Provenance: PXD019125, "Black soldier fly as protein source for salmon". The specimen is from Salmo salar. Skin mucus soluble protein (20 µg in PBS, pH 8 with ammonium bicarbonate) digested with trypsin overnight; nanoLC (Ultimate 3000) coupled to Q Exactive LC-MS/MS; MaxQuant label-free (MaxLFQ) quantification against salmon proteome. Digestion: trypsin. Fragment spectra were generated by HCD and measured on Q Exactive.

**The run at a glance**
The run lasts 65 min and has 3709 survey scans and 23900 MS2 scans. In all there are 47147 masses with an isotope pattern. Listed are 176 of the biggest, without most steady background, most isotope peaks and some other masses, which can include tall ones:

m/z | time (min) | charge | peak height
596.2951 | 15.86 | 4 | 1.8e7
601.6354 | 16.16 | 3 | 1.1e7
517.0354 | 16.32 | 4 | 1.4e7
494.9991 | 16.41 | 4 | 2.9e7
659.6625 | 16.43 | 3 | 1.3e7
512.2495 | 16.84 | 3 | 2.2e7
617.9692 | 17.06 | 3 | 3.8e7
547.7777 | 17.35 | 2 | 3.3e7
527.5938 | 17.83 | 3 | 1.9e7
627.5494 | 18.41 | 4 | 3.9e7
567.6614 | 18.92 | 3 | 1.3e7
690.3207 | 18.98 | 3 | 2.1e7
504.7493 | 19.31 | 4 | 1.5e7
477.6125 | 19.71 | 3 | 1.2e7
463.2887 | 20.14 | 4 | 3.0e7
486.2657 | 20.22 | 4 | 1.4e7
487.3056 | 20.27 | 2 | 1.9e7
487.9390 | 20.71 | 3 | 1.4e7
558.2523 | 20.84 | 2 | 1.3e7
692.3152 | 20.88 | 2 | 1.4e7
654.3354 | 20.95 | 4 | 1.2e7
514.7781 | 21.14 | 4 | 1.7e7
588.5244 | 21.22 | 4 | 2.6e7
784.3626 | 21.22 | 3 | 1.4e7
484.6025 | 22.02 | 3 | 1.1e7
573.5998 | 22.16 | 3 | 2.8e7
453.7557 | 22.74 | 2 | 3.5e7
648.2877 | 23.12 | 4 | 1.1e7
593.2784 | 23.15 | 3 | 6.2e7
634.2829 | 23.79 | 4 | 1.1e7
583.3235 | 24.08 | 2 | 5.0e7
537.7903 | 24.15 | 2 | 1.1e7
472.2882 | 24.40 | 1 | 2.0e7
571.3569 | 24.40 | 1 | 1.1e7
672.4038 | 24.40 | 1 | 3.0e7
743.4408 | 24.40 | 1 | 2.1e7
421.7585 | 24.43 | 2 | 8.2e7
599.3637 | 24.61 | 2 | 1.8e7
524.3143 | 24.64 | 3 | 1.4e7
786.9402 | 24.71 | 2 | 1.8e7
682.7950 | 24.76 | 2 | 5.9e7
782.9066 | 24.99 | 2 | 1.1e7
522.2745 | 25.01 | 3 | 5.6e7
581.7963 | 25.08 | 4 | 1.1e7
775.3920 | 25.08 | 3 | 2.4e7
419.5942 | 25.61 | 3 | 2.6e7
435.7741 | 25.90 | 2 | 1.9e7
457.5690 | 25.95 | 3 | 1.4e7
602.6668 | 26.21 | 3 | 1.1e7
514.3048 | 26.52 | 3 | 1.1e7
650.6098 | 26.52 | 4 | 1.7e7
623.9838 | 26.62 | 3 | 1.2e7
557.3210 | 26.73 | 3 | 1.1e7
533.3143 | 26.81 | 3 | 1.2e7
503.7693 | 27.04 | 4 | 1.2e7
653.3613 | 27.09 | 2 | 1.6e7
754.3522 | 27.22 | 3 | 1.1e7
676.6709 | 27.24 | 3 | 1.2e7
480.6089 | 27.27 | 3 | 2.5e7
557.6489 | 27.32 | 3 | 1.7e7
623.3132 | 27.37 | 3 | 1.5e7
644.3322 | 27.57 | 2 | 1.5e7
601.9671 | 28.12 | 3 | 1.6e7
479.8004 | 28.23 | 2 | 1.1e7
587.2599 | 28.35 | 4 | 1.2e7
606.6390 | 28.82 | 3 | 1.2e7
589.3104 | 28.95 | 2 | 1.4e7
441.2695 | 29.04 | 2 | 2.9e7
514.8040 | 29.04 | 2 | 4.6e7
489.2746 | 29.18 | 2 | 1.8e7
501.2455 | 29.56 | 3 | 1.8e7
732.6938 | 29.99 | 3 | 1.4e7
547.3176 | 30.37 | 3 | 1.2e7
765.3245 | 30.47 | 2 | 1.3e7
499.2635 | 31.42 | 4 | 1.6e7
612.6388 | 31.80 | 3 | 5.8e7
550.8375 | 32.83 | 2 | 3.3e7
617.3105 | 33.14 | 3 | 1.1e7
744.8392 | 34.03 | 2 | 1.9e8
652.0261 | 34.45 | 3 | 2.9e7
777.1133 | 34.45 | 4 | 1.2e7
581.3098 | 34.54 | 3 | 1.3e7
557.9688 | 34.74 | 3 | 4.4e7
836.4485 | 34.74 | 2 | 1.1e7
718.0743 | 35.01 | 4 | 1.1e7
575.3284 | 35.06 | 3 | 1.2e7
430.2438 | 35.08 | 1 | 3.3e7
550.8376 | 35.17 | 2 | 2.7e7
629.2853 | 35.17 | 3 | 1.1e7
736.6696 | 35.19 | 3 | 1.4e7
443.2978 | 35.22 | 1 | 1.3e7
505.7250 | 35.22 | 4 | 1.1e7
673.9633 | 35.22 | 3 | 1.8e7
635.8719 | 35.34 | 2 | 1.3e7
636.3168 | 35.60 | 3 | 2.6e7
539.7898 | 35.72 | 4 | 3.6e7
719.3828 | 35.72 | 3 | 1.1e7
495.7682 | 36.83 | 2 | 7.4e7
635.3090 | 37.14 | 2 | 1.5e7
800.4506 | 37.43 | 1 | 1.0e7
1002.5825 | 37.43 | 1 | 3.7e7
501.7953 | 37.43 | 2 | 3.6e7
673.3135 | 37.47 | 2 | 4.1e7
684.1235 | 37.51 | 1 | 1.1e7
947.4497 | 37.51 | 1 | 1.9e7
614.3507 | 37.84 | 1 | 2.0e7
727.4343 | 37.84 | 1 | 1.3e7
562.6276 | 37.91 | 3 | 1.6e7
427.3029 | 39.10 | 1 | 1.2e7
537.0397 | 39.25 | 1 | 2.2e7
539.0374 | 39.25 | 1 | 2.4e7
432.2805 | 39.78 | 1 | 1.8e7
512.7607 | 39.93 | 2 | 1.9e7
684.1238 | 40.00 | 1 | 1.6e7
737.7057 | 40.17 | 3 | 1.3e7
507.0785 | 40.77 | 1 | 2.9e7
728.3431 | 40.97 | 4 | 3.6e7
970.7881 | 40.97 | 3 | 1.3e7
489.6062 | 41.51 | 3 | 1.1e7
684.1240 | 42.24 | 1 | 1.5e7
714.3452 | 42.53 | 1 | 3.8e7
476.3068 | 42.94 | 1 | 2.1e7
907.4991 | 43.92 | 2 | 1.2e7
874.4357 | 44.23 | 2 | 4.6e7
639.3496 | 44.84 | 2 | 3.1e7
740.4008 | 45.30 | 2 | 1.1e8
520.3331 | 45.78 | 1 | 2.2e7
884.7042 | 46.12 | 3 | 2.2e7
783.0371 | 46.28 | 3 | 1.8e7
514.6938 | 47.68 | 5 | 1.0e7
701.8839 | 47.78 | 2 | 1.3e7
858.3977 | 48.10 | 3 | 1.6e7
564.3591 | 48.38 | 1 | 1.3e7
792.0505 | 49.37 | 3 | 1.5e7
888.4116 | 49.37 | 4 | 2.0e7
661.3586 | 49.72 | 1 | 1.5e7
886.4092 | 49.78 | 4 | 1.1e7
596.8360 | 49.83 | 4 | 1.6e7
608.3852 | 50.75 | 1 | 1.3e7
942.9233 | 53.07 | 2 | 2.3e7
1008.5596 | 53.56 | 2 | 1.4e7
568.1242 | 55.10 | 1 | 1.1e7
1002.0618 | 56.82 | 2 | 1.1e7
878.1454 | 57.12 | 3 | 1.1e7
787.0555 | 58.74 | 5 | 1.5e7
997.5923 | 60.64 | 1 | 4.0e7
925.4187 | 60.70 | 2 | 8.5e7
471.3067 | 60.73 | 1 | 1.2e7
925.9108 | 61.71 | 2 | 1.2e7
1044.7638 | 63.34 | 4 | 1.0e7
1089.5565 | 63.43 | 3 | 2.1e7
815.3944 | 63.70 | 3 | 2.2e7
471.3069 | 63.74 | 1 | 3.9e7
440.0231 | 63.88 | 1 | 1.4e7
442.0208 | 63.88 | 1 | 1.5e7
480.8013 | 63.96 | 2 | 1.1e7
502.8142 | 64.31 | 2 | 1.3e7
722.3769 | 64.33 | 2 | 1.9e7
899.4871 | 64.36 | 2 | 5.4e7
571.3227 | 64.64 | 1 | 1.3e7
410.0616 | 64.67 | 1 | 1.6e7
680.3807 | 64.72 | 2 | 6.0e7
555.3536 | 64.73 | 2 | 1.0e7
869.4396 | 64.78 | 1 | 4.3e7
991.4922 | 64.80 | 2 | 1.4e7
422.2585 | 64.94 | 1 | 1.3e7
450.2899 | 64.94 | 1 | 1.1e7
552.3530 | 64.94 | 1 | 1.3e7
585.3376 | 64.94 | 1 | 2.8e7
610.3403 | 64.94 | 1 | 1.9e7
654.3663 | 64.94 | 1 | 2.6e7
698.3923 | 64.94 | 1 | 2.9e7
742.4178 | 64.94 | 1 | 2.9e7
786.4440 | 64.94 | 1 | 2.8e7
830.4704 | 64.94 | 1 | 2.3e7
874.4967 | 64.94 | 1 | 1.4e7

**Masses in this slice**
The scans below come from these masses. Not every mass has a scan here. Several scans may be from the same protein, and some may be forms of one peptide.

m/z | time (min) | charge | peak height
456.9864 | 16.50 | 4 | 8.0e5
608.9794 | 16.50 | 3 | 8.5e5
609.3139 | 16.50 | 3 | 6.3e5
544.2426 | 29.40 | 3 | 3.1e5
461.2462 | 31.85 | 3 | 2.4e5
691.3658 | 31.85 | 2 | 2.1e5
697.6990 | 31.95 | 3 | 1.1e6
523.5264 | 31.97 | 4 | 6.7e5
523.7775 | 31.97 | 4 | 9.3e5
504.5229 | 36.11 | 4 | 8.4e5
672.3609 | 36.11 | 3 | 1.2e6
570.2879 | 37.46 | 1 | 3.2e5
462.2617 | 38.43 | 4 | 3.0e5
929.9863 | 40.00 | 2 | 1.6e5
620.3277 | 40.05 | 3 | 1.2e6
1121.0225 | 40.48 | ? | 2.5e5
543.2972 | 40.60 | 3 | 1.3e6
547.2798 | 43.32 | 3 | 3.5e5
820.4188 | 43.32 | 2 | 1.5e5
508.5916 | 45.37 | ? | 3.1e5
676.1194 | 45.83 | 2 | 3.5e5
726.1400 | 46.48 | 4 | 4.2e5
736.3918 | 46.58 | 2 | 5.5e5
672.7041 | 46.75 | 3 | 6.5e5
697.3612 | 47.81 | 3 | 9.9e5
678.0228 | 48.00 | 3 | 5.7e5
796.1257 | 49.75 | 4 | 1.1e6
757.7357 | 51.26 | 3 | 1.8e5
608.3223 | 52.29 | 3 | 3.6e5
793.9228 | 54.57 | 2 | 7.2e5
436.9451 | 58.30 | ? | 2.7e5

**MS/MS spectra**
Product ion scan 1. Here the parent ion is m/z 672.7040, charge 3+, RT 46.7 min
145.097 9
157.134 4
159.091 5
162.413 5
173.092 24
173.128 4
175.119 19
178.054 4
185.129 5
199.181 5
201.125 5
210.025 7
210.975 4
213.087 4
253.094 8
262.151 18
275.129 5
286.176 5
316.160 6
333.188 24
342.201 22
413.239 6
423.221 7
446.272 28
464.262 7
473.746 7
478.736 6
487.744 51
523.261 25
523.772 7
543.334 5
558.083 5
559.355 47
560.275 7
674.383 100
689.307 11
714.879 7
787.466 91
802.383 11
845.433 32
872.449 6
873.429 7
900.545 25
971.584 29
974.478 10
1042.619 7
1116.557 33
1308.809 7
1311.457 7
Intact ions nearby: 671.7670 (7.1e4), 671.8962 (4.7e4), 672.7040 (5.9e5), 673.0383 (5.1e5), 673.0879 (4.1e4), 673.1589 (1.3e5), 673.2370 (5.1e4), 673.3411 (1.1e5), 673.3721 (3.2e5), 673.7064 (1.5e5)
Top hit: TAIKGSGTEEAALIDILASR
Est. probability: 99%
From: a variant or close relative of Annexin (anxa4, A0A1S3L6C5)
Fragment annotation: 674.383: y6, 787.466: y7, 487.744: b10++, 559.355: y5, 1116.557: b12, 845.433: b9, 971.584: y9, 446.272: y4, 523.261: b11++, 900.545: y8, 333.188: y3, 173.092: b2, 342.201: int LID, 175.119: y1, 262.151: y2, 974.478: b10, 145.097: a2, 1042.619: y10, 423.221: b9++, 413.239: int ALID, 316.160: y3-NH3, 478.736: b10-H2O++, 286.176: b3, 185.129: int AI, 157.134: int AI-CO

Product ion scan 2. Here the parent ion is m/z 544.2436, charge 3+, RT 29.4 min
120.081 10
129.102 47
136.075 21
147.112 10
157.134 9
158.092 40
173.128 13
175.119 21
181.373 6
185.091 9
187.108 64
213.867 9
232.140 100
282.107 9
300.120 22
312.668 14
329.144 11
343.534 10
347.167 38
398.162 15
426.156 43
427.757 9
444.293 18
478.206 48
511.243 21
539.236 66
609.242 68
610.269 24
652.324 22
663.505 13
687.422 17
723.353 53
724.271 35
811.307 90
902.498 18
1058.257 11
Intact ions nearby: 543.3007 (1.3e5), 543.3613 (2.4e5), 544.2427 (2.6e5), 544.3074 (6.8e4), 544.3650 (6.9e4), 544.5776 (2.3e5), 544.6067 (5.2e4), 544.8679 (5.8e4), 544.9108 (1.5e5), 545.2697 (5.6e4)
Top hit: AGC(cam)HIIAPSDMMDGR
Est. probability: 99%
From: Delta-aminolevulinic acid dehydratase (HEM2, B5X889)
Fragment annotation: 232.140: y2, 811.307: y7, 609.242: y5, 539.236: b5, 723.353: b7, 478.206: y4, 426.156: b4, 158.092: y1-NH3, 347.167: y3, 724.271: y6, 652.324: b6, 300.120: int PSD, 175.119: y1, 511.243: a5, 398.162: a4, 185.091: int PS, 282.107: int PSD-H2O

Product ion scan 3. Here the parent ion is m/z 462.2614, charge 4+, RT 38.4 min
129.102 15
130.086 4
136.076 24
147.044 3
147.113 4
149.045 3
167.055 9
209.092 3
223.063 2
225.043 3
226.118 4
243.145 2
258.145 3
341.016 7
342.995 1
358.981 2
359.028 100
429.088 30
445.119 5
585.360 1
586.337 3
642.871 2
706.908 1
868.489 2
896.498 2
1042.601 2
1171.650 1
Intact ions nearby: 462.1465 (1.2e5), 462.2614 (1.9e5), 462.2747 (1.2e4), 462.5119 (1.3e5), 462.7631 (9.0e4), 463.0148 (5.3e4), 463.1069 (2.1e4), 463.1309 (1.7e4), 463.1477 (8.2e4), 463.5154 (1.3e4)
Top hit: YGVNKLEGMLRPLVEK
Est. probability: 90%
From: Delta-aminolevulinic acid dehydratase (HEM2, B5X889)
Fragment annotation: 136.076: imm. Y, 129.102: y1-H2O, 130.086: y1-NH3, 147.113: y1, 258.145: y2-H2O, 1042.601: y9, 642.871: y11++, 1171.650: y10, 585.360: y5

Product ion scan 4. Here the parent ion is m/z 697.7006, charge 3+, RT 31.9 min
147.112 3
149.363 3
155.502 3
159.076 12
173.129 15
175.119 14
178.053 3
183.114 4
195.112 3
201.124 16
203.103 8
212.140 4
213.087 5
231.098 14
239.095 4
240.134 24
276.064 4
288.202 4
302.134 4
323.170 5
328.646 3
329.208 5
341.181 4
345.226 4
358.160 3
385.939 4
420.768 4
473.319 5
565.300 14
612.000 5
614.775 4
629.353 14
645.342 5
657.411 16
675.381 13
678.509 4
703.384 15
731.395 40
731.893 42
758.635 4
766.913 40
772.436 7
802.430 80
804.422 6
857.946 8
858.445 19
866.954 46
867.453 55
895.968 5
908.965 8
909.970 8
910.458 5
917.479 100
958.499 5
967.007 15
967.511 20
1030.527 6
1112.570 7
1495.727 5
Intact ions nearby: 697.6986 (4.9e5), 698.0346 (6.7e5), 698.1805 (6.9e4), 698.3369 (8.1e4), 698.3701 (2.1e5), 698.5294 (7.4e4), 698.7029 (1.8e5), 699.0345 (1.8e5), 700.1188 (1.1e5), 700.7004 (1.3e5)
Top hit: GTVTEAAGFKVEEDVNRLR
Est. probability: 99%
From: Annexin (anxa4, A0A1S3L6C5)
Fragment annotation: 917.479: y16++, 802.430: y14++, 867.453: y15++ iso1, 866.954: y15++, 731.893: y12++ iso1, 731.395: y12++, 766.913: y13++, 240.134: b3-H2O, 967.511: y17++ iso1, 858.445: y15-NH3++, 201.124: int TV, 657.411: y5, 967.007: y17++, 173.129: int TV-CO, 629.353: y10++, 175.119: y1, 565.300: y9++, 231.098: int TE, 159.076: b2, 857.946: y15-H2O++, 203.103: int TE-CO, 908.965: y16-NH3++, 1112.570: y9-NH3, 772.436: y6, 1030.527: y8, 958.499: y17-NH3++, 329.208: y5++, 213.087: int TE-H2O, 288.202: y2, 302.134: int TEA, 341.181: b4-H2O, 183.114: int TV-H2O, 358.160: int VEE

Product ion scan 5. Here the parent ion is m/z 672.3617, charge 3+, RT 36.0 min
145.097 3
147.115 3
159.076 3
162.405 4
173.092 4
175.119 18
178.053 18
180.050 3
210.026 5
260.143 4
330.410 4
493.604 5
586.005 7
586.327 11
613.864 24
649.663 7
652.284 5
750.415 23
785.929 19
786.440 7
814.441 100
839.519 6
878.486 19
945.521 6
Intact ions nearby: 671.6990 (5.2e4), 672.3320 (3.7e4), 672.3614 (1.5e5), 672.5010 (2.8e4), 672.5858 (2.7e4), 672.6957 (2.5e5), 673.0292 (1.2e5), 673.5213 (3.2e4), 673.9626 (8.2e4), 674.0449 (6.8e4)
Top hit: GAMKGAGTDEAAVIEVLARR
Est. probability: 90%
From: Annexin (anxa4, A0A1S3L6C5)
Fragment annotation: 814.441: y16++, 613.864: y11++, 750.415: y14++, 785.929: y15++, 878.486: y17++, 175.119: y1, 839.519: y7-NH3, 260.143: int MK, 159.076: int GT

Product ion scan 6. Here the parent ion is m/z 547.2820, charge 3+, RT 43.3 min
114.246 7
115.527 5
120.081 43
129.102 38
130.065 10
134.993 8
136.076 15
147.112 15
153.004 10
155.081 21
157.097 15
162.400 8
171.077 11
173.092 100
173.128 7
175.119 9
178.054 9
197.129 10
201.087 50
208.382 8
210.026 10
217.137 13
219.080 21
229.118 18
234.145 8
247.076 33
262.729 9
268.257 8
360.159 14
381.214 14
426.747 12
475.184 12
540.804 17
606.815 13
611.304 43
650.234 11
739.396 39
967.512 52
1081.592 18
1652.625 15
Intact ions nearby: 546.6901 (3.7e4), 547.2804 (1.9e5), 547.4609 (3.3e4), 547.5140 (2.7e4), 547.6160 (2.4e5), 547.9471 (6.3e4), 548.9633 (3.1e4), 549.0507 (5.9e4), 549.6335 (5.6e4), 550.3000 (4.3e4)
Top hit: AEIDMLDIKTEFSK
Est. probability: 99%
From: a variant or close relative of Annexin (anxa4, A0A1S3L6C5)
Fragment annotation: 173.092: a2, 967.512: y8, 201.087: b2, 611.304: y5, 120.081: imm. F, 739.396: y6, 129.102: y1-H2O, 247.076: int DM, 219.080: int DM-CO, 229.118: int ID, 540.804: y9++, 147.112: y1, 381.214: y3, 360.159: int IDM, 475.184: int DMLD, 426.747: y7++, 234.145: y2

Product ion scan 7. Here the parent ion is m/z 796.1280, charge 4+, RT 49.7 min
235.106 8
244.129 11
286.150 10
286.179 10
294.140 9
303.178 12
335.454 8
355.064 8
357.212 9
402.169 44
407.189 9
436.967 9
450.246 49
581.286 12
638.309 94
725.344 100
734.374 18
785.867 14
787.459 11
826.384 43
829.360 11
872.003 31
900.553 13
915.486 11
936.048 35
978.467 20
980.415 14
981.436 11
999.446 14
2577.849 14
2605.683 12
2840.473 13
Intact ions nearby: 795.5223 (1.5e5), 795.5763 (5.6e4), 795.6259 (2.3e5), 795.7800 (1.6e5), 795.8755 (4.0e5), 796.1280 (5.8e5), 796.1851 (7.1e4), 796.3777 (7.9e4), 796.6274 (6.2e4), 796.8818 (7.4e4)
Top hit: AITAAYVKDYEKNLEEDIDGDTSGMFQR picked at isotope +2
Est. probability: 90%
From: Annexin (anxa4, A0A1S3L6C5)
Fragment annotation: 725.344: y6, 638.309: y5, 450.246: y3, 826.384: y7, 734.374: b13++, 980.415: y9-H2O, 581.286: y4, 303.178: y2, 244.129: int KD, 915.486: b9-H2O, 286.150: y2-NH3, 286.179: b3, 407.189: int KDY, 357.212: b4, 235.106: int AY

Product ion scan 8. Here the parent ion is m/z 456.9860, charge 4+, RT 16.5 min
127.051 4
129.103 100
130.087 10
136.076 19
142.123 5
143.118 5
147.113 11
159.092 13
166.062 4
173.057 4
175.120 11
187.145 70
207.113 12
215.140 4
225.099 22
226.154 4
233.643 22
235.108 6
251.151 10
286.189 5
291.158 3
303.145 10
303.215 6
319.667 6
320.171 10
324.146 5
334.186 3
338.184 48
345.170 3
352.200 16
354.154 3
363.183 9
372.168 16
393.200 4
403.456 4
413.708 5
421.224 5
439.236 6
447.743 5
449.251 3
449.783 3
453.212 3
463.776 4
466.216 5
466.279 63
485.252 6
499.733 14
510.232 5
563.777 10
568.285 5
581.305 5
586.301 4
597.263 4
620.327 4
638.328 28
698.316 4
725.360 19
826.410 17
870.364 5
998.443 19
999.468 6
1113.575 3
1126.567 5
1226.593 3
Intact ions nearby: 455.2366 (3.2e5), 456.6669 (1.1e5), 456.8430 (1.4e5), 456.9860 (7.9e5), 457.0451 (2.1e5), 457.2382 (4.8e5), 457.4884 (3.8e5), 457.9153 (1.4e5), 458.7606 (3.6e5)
Top hit: TLHSFIKGDTSGDYRK
Est. probability: 99%
From: Annexin (anxa4, A0A1S3L6C5)
Fragment annotation: 129.103: y1-H2O, 187.145: a2, 466.279: y3, 338.184: int LHS, 638.328: y5, 233.643: y3++, 225.099: int HS, 136.076: imm. Y, 725.360: y6, 826.410: y7, 352.200: b3, 372.168: int HSF, 499.733: y9++, 207.113: int SF-CO, 147.113: y1, 251.151: int LH, 563.777: y10++, 320.171: int YR, 130.087: y1-NH3, 363.183: y6++, 485.252: int LHSF, 235.108: int SF, 439.236: b4, 319.667: y5++, 303.215: y2, 581.305: y4, 421.224: b4-H2O, 568.285: b5-H2O, 286.189: y2-NH3, 413.708: y7++, 620.327: y11++, 173.057: int GD, 403.456: y14++++, 586.301: b5, 215.140: b2, 449.251: y3-NH3, 334.186: b3-H2O, 354.154: int HSF-H2O, 291.158: y4++

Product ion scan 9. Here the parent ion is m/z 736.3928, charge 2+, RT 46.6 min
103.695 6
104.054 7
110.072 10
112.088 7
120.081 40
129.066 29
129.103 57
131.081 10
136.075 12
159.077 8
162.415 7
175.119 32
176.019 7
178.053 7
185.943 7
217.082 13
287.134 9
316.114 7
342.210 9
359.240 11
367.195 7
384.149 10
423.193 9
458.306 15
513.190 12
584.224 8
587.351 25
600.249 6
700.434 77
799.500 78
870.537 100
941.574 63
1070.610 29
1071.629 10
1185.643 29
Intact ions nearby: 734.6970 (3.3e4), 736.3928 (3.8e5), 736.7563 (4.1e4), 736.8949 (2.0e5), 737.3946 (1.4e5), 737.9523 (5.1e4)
Top hit: GAGTDEAAVIEVLAR
Est. probability: 99%
From: Annexin (anxa4, A0A1S3L6C5)
Fragment annotation: 870.537: y8, 799.500: y7, 700.434: y6, 941.574: y9, 175.119: y1, 1185.643: y11, 129.066: b2, 1070.610: y10, 587.351: y5, 458.306: y4, 217.082: int TD, 513.190: b6-H2O, 359.240: y3, 131.081: int GT-CO, 384.149: b5-H2O, 342.210: y3-NH3, 287.134: b4, 159.077: int GT, 584.224: b7-H2O, 112.088: imm. R-NH3, 316.114: int DEA

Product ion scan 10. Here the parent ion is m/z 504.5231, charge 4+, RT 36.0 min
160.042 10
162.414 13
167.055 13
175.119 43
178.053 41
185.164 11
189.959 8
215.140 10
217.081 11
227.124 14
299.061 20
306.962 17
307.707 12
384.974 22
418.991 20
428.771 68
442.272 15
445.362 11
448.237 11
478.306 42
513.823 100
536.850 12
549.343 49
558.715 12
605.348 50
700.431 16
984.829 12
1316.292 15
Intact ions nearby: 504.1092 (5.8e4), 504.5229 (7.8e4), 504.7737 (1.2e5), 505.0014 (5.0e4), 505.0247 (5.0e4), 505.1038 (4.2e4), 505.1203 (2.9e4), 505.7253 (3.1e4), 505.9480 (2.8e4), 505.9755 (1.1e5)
Top hit: GAMKGAGTDEAAVIEVLARR
Est. probability: 90%
From: Annexin (anxa4, A0A1S3L6C5)
Fragment annotation: 513.823: y9++, 428.771: y7++, 605.348: y11-NH3++, 549.343: y10++, 175.119: y1, 478.306: y8++, 307.707: y5++, 217.081: int TD

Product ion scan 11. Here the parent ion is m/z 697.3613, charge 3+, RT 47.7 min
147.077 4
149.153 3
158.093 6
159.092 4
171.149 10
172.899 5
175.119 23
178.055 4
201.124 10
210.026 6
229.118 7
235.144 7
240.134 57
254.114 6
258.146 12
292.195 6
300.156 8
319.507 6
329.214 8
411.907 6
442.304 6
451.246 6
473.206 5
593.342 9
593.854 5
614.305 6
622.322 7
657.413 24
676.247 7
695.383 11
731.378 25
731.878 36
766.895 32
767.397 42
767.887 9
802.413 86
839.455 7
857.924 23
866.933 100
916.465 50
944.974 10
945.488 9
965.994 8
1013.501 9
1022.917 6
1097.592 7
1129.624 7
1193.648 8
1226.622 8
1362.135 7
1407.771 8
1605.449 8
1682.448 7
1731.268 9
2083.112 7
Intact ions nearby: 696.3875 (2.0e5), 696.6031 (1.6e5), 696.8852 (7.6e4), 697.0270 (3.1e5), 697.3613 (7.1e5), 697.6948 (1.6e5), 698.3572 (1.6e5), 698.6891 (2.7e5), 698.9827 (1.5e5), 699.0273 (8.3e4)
Top hit: GTVVEAAAFNVEEDVNRLR picked at isotope +1
Est. probability: 99%
From: a variant or close relative of Annexin (anxa4, A0A1S3L6C5)
Fragment annotation: 866.933: y15++, 802.413: y14++, 240.134: b3-H2O, 916.465: y16++, 767.397: y13++ iso1, 731.878: y12++ iso1, 766.895: y13++, 731.378: y12++, 657.413: y5, 175.119: y1, 857.924: y15-H2O++, 258.146: b3, 201.124: int TV, 1013.501: y8-NH3, 329.214: y5++, 965.994: y17++, 300.156: int VEA, 1226.622: y10-NH3, 229.118: int VE, 622.322: y10++, 451.246: y7++, 158.093: y1-NH3

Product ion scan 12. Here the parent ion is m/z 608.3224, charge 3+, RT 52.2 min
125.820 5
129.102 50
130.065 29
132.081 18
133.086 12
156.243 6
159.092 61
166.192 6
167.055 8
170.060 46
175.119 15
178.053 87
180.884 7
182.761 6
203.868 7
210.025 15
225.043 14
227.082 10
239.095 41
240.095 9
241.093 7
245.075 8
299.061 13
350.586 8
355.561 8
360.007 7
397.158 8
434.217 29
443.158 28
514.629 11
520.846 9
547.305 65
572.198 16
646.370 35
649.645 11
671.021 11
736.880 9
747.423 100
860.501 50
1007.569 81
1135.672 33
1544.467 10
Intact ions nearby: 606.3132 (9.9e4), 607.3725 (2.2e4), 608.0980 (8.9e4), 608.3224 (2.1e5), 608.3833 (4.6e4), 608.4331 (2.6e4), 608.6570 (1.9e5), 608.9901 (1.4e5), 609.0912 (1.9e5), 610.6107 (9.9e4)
Top hit: WGTDEVKFLTVLC(cam)VR
Est. probability: 99%
From: Annexin (anxa4, A0A1S3L6C5)
Fragment annotation: 747.423: y6, 1007.569: y8, 547.305: y4, 159.092: imm. W, 860.501: y7, 646.370: y5, 1135.672: y9, 434.217: y3, 175.119: y1, 245.075: int DE

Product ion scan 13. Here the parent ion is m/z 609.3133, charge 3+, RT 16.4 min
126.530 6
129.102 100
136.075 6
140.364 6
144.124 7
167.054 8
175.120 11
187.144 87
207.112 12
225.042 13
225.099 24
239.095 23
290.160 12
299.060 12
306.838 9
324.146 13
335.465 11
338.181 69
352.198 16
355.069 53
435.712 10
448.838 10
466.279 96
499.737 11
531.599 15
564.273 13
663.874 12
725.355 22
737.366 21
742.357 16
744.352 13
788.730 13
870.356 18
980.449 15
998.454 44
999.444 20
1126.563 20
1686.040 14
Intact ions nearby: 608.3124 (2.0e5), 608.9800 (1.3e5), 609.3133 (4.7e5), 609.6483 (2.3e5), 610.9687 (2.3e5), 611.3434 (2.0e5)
Top hit: TLHSFIKGDTSGDYRK picked at isotope +1
Est. probability: 90%
From: Annexin (anxa4, A0A1S3L6C5)
Fragment annotation: 129.102: y1-H2O, 466.279: y3, 187.144: a2, 338.181: int LHS, 998.454: y9, 725.355: y6, 737.366: y13++, 1126.563: y10, 352.198: b3, 980.449: y9-H2O, 564.273: y4-NH3, 499.737: y9++, 136.075: imm. Y

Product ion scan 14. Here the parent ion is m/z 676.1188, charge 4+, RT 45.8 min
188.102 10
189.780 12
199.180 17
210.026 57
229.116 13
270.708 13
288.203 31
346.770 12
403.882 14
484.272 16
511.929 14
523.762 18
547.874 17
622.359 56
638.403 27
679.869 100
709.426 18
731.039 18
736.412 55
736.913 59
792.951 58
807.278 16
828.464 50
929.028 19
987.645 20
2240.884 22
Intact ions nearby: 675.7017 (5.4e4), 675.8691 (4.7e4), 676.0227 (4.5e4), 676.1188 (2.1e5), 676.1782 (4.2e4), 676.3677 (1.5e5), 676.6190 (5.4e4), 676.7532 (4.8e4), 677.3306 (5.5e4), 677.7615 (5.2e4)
Top hit: TAIKGSGTEEAALIDILASRTNAEIR picked at isotope +1
Est. probability: 60%
Also possible: anything else, probability 40%
From: a variant or close relative of Annexin (anxa4, A0A1S3L6C5), if the peptide is right
Fragment annotation: 679.869: y12++, 736.913: y13++ iso1, 792.951: y14++, 622.359: y11++, 736.412: y13++, 828.464: y15++, 288.203: y2, 229.116: int ID

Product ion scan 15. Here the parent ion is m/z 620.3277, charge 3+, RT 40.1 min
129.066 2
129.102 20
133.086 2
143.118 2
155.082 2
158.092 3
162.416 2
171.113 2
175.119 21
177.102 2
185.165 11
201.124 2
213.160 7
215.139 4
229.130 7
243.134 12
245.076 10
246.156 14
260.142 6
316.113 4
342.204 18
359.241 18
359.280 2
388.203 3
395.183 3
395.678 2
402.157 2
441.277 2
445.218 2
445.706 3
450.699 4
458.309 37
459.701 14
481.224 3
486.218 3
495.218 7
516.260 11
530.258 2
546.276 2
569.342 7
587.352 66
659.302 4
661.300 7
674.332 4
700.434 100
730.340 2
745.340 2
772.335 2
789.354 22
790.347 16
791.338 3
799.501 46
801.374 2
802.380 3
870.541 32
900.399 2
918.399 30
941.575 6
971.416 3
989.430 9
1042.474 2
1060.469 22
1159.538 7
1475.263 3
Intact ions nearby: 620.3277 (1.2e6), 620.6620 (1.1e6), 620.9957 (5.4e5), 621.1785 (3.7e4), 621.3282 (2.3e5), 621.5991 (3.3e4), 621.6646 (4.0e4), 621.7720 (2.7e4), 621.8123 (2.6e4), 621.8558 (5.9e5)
Compared with scan 9, the neutral mass is about 387.19 Da heavier. Recurring here: that scan's y1, y3, y4, y5, y6, y7, y8 and y9. Moved by the same mass: that scan's b4 to 674.332 (b8 here).
Top hit: GAMKGAGTDEAAVIEVLAR
Est. probability: 99%
From: Annexin (anxa4, A0A1S3L6C5)
Fragment annotation: 700.434: y6, 587.352: y5, 799.501: y7, 458.309: y4, 870.541: y8, 918.399: b10, 1060.469: b12, 789.354: b9, 175.119: y1, 342.204: y6-NH3++, 359.241: y3, 246.156: y2, 459.701: b10++, 243.134: int IE, 516.260: b6, 185.165: int VI-CO, 245.076: int DE, 989.430: b11, 229.130: y2-NH3, 495.218: b11++, 1159.538: b13, 213.160: int VI, 569.342: y5-H2O, 941.575: y9, 260.142: int MK, 215.139: int IE-CO, 674.332: b8, 450.699: b10-H2O++, 316.113: int DEA, 971.416: b11-H2O, 388.203: b4, 486.218: b11-H2O++, 158.092: y1-NH3, 395.183: b9++, 772.335: b9-NH3, 143.118: int AV-CO, 1042.474: b12-H2O, 129.066: b2, 900.399: b10-H2O, 441.277: y4-NH3, 445.218: b5, 171.113: int AV

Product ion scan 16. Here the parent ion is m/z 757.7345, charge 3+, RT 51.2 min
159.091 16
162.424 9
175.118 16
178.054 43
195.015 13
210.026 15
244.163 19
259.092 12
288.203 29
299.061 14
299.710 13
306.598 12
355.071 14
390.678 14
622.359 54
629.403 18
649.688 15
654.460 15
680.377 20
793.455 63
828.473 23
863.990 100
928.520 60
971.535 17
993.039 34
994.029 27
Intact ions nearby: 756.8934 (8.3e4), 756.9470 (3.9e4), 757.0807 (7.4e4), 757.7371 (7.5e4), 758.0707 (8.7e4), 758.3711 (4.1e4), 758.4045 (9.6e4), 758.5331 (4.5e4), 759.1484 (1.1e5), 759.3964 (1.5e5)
Top hit: GAGTEEAALIDILASRTNAEIR
Est. probability: 90%
From: Annexin (anxa4, A0A1S3L6C5)
Fragment annotation: 863.990: y16++, 928.520: y17++, 622.359: y11++, 993.039: y18++, 288.203: y2, 828.473: y15++, 175.118: y1, 259.092: int EE

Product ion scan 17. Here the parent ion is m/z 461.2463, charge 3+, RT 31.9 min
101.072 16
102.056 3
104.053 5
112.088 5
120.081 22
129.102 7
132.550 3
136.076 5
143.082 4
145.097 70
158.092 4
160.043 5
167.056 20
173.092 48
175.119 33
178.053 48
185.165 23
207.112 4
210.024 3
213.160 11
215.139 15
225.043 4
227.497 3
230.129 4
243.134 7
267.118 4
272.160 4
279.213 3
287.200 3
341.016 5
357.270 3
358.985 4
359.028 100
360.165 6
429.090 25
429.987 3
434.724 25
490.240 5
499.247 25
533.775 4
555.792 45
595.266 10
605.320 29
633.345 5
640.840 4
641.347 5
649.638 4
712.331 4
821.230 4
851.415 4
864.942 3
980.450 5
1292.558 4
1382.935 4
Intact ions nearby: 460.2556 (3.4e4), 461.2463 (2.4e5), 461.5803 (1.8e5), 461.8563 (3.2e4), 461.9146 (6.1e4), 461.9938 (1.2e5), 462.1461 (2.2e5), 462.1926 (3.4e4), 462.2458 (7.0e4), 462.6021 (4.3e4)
Top hit: TAVLESMTAFRR
Est. probability: 99%
From: Delta-aminolevulinic acid dehydratase (HEM2, B5X889)
Fragment annotation: 145.097: a2, 173.092: b2, 555.792: y9++, 175.119: y1, 605.320: y10++, 499.247: y8++, 434.724: y7++, 185.165: int VL-CO, 120.081: imm. F, 215.139: int LE-CO, 213.160: int VL, 243.134: int LE, 490.240: y8-H2O++, 633.345: y5-NH3, 980.450: y8-NH3, 112.088: imm. R-NH3, 641.347: y11++ iso1, 104.053: imm. M, 272.160: b3, 640.840: y11++, 851.415: y7-NH3, 158.092: y1-NH3, 102.056: imm. E

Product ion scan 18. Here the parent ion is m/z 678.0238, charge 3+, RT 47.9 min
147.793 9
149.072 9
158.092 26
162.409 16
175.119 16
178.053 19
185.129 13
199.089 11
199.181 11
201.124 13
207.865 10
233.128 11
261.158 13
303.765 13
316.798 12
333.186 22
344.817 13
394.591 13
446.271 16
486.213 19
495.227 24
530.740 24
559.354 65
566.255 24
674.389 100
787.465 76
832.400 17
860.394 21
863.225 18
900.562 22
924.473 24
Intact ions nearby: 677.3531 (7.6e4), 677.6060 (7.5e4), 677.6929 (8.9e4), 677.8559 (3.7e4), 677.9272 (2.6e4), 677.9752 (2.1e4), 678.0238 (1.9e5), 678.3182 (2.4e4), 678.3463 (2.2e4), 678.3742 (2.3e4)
Top hit: NAMKGAGTEEAALIDILASR picked at isotope +1
Est. probability: 99%
From: Annexin (anxa4, A0A1S3L6C5)
Fragment annotation: 674.389: y6, 787.465: y7, 559.354: y5, 158.092: a2, 530.740: b11++, 495.227: b10++, 566.255: b12++, 333.186: y3, 900.562: y8, 860.394: b9, 486.213: b10-H2O++, 832.400: a9, 446.271: y4, 175.119: y1, 185.129: int AL

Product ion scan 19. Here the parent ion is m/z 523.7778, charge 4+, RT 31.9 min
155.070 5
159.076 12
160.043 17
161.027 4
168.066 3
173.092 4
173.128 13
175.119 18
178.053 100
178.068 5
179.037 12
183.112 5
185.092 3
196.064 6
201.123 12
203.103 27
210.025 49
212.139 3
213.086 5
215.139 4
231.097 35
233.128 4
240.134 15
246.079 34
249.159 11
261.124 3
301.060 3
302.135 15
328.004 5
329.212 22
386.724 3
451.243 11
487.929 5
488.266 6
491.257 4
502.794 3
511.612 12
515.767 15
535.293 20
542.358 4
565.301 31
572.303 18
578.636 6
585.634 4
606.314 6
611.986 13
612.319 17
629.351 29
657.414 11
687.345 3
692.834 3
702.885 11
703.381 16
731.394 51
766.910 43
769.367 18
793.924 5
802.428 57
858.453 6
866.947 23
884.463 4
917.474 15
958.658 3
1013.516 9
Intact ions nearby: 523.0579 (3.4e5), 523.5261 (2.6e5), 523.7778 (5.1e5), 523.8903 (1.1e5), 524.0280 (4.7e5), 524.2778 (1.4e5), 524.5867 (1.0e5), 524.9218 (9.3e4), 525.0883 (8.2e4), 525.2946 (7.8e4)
Top hit: GTVTEAAGFKVEEDVNRLR picked at isotope +1
Est. probability: 99%
From: Annexin (anxa4, A0A1S3L6C5)
Fragment annotation: 802.428: y14++, 731.394: y12++, 766.910: y13++, 231.097: int TE, 565.301: y9++, 629.351: y10++, 203.103: int TE-CO, 866.947: y15++, 329.212: y5++, 535.293: y14+++, 175.119: y1, 612.319: y16+++ iso1, 703.381: y11++ iso1, 917.474: y16++, 302.135: int TEA, 515.767: y8++, 240.134: b3-H2O, 173.128: int TV-CO, 611.986: y16+++, 201.123: int TV, 511.612: y13+++, 159.076: b2, 657.414: y5, 702.885: y11++, 451.243: y7++, 488.266: y12+++ iso1, 487.929: y12+++, 793.924: y14-NH3++, 183.112: int TV-H2O, 213.086: int TE-H2O, 884.463: y7-NH3, 386.724: y6++

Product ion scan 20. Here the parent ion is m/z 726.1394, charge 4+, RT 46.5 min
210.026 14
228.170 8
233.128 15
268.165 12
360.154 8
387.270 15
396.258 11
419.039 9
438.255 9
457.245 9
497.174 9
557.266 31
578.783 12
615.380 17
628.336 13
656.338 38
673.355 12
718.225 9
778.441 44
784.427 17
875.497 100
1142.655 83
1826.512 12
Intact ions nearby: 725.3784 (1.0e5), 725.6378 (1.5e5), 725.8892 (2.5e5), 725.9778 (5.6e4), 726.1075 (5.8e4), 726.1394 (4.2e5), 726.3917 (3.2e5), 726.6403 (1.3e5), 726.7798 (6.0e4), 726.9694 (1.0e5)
Top hit: AVDRDVKEGADMLMVKPGLPYLDIVR picked at isotope +1
Est. probability: 90%
From: Delta-aminolevulinic acid dehydratase (HEM2, B5X889)
Fragment annotation: 875.497: y7, 1142.655: y10, 778.441: y6, 656.338: b6, 557.266: b5, 784.427: b7, 615.380: y5, 387.270: y3, 628.336: a6, 268.165: int PGL, 578.783: b11++, 396.258: int KPGL, 438.255: y7++, 457.245: b8++, 228.170: int VK

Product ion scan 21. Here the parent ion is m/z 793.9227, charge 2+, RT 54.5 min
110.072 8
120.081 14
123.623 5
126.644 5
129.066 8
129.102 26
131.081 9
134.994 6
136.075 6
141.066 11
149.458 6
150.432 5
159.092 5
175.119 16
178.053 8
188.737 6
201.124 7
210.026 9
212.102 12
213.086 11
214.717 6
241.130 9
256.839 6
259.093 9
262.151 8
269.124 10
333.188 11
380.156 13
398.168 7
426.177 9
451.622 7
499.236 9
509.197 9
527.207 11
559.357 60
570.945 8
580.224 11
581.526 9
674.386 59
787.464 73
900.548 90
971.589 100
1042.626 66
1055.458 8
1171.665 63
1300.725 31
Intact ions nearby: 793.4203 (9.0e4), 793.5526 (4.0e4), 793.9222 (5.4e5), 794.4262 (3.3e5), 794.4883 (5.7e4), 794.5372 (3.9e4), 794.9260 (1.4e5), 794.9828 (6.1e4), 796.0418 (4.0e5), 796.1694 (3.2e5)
Top hit: GAGTEEAALIDILASR
Est. probability: 99%
From: Annexin (anxa4, A0A1S3L6C5)
Fragment annotation: 971.589: y9, 900.548: y8, 787.464: y7, 1042.626: y10, 1171.665: y11, 559.357: y5, 674.386: y6, 175.119: y1, 333.188: y3, 527.207: b6-H2O, 269.124: b4-H2O, 259.093: int EE, 129.066: b2, 262.151: y2, 398.168: b5-H2O

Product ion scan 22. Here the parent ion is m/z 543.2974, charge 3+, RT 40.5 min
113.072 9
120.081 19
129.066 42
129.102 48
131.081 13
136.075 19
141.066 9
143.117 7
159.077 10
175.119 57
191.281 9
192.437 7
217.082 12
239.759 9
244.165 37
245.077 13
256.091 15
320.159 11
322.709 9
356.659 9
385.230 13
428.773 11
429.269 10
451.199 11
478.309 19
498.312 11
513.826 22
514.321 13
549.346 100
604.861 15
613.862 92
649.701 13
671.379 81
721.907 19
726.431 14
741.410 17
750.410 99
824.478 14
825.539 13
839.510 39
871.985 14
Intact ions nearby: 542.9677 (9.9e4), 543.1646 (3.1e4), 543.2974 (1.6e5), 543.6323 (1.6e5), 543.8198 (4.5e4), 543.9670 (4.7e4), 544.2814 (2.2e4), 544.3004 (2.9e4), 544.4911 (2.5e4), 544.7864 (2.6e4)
Relative to scan 5, this peptide measures about 387.19 Da lighter. The peaks in common include that scan's y1, y11++ and y14++.
Top hit: GAGTDEAAVIEVLARR
Est. probability: 99%
From: Annexin (anxa4, A0A1S3L6C5)
Fragment annotation: 549.346: y10++, 750.410: y14++, 613.862: y11++, 671.379: y12++, 175.119: y1, 129.066: b2, 839.510: y7-NH3, 513.826: y9++, 721.907: y13++, 478.309: y8++, 741.410: y14-H2O++, 604.861: y11-H2O++, 726.431: y6-NH3, 245.077: int DE, 385.230: y3-NH3, 131.081: int GT-CO, 217.082: int TD, 428.773: y7++, 498.312: y4-NH3, 159.077: int GT, 141.066: int GT-H2O

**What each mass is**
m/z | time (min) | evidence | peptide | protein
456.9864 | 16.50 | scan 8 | TLHSFIKGDTSGDYRK | anxa4
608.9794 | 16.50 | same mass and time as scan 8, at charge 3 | TLHSFIKGDTSGDYRK | anxa4
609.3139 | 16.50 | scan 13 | TLHSFIKGDTSGDYRK picked at isotope +1 | anxa4
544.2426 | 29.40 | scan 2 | AGC(cam)HIIAPSDMMDGR | HEM2
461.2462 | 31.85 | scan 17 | TAVLESMTAFRR | HEM2
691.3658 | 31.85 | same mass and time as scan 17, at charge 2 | TAVLESMTAFRR | HEM2
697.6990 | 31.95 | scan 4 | GTVTEAAGFKVEEDVNRLR | anxa4
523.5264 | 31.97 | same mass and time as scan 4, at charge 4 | GTVTEAAGFKVEEDVNRLR | anxa4
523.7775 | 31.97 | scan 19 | GTVTEAAGFKVEEDVNRLR picked at isotope +1 | anxa4
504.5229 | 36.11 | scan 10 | GAMKGAGTDEAAVIEVLARR | anxa4
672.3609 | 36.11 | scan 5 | GAMKGAGTDEAAVIEVLARR | anxa4
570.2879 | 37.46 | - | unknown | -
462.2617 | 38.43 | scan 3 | YGVNKLEGMLRPLVEK | HEM2
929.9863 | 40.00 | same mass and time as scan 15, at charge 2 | GAMKGAGTDEAAVIEVLAR | anxa4
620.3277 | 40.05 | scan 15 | GAMKGAGTDEAAVIEVLAR | anxa4
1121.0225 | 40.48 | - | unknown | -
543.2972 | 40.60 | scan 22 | GAGTDEAAVIEVLARR | anxa4
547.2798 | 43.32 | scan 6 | AEIDMLDIKTEFSK | a variant or close relative of anxa4
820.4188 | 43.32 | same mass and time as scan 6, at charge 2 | AEIDMLDIKTEFSK | a variant or close relative of anxa4
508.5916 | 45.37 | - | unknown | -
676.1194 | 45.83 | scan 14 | TAIKGSGTEEAALIDILASRTNAEIR picked at isotope +1 (uncertain) | a variant or close relative of anxa4, if the peptide is right
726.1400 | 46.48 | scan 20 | AVDRDVKEGADMLMVKPGLPYLDIVR picked at isotope +1 | HEM2
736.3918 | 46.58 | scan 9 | GAGTDEAAVIEVLAR | anxa4
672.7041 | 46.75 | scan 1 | TAIKGSGTEEAALIDILASR | a variant or close relative of anxa4
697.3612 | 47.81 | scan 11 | GTVVEAAAFNVEEDVNRLR picked at isotope +1 | a variant or close relative of anxa4
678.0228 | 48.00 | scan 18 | NAMKGAGTEEAALIDILASR picked at isotope +1 | anxa4
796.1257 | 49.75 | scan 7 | AITAAYVKDYEKNLEEDIDGDTSGMFQR picked at isotope +2 | anxa4
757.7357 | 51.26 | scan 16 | GAGTEEAALIDILASRTNAEIR | anxa4
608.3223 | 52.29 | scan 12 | WGTDEVKFLTVLC(cam)VR | anxa4
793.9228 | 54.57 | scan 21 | GAGTEEAALIDILASR | anxa4
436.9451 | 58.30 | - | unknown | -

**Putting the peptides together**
- Scans 1, 4, 5, 6, 7, 8, 9, 10, 11, 12, 13, 15, 16, 18, 19, 21 and 22: 14 peptides of Annexin (anxa4, A0A1S3L6C5) or of its close relatives. Scan 14 may belong here too.
- Scans 2, 3, 17 and 20: 4 peptides of Delta-aminolevulinic acid dehydratase (HEM2, B5X889). These scans cover residues 57-72, 161-175, 238-263 and 299-310 of its 330 residues.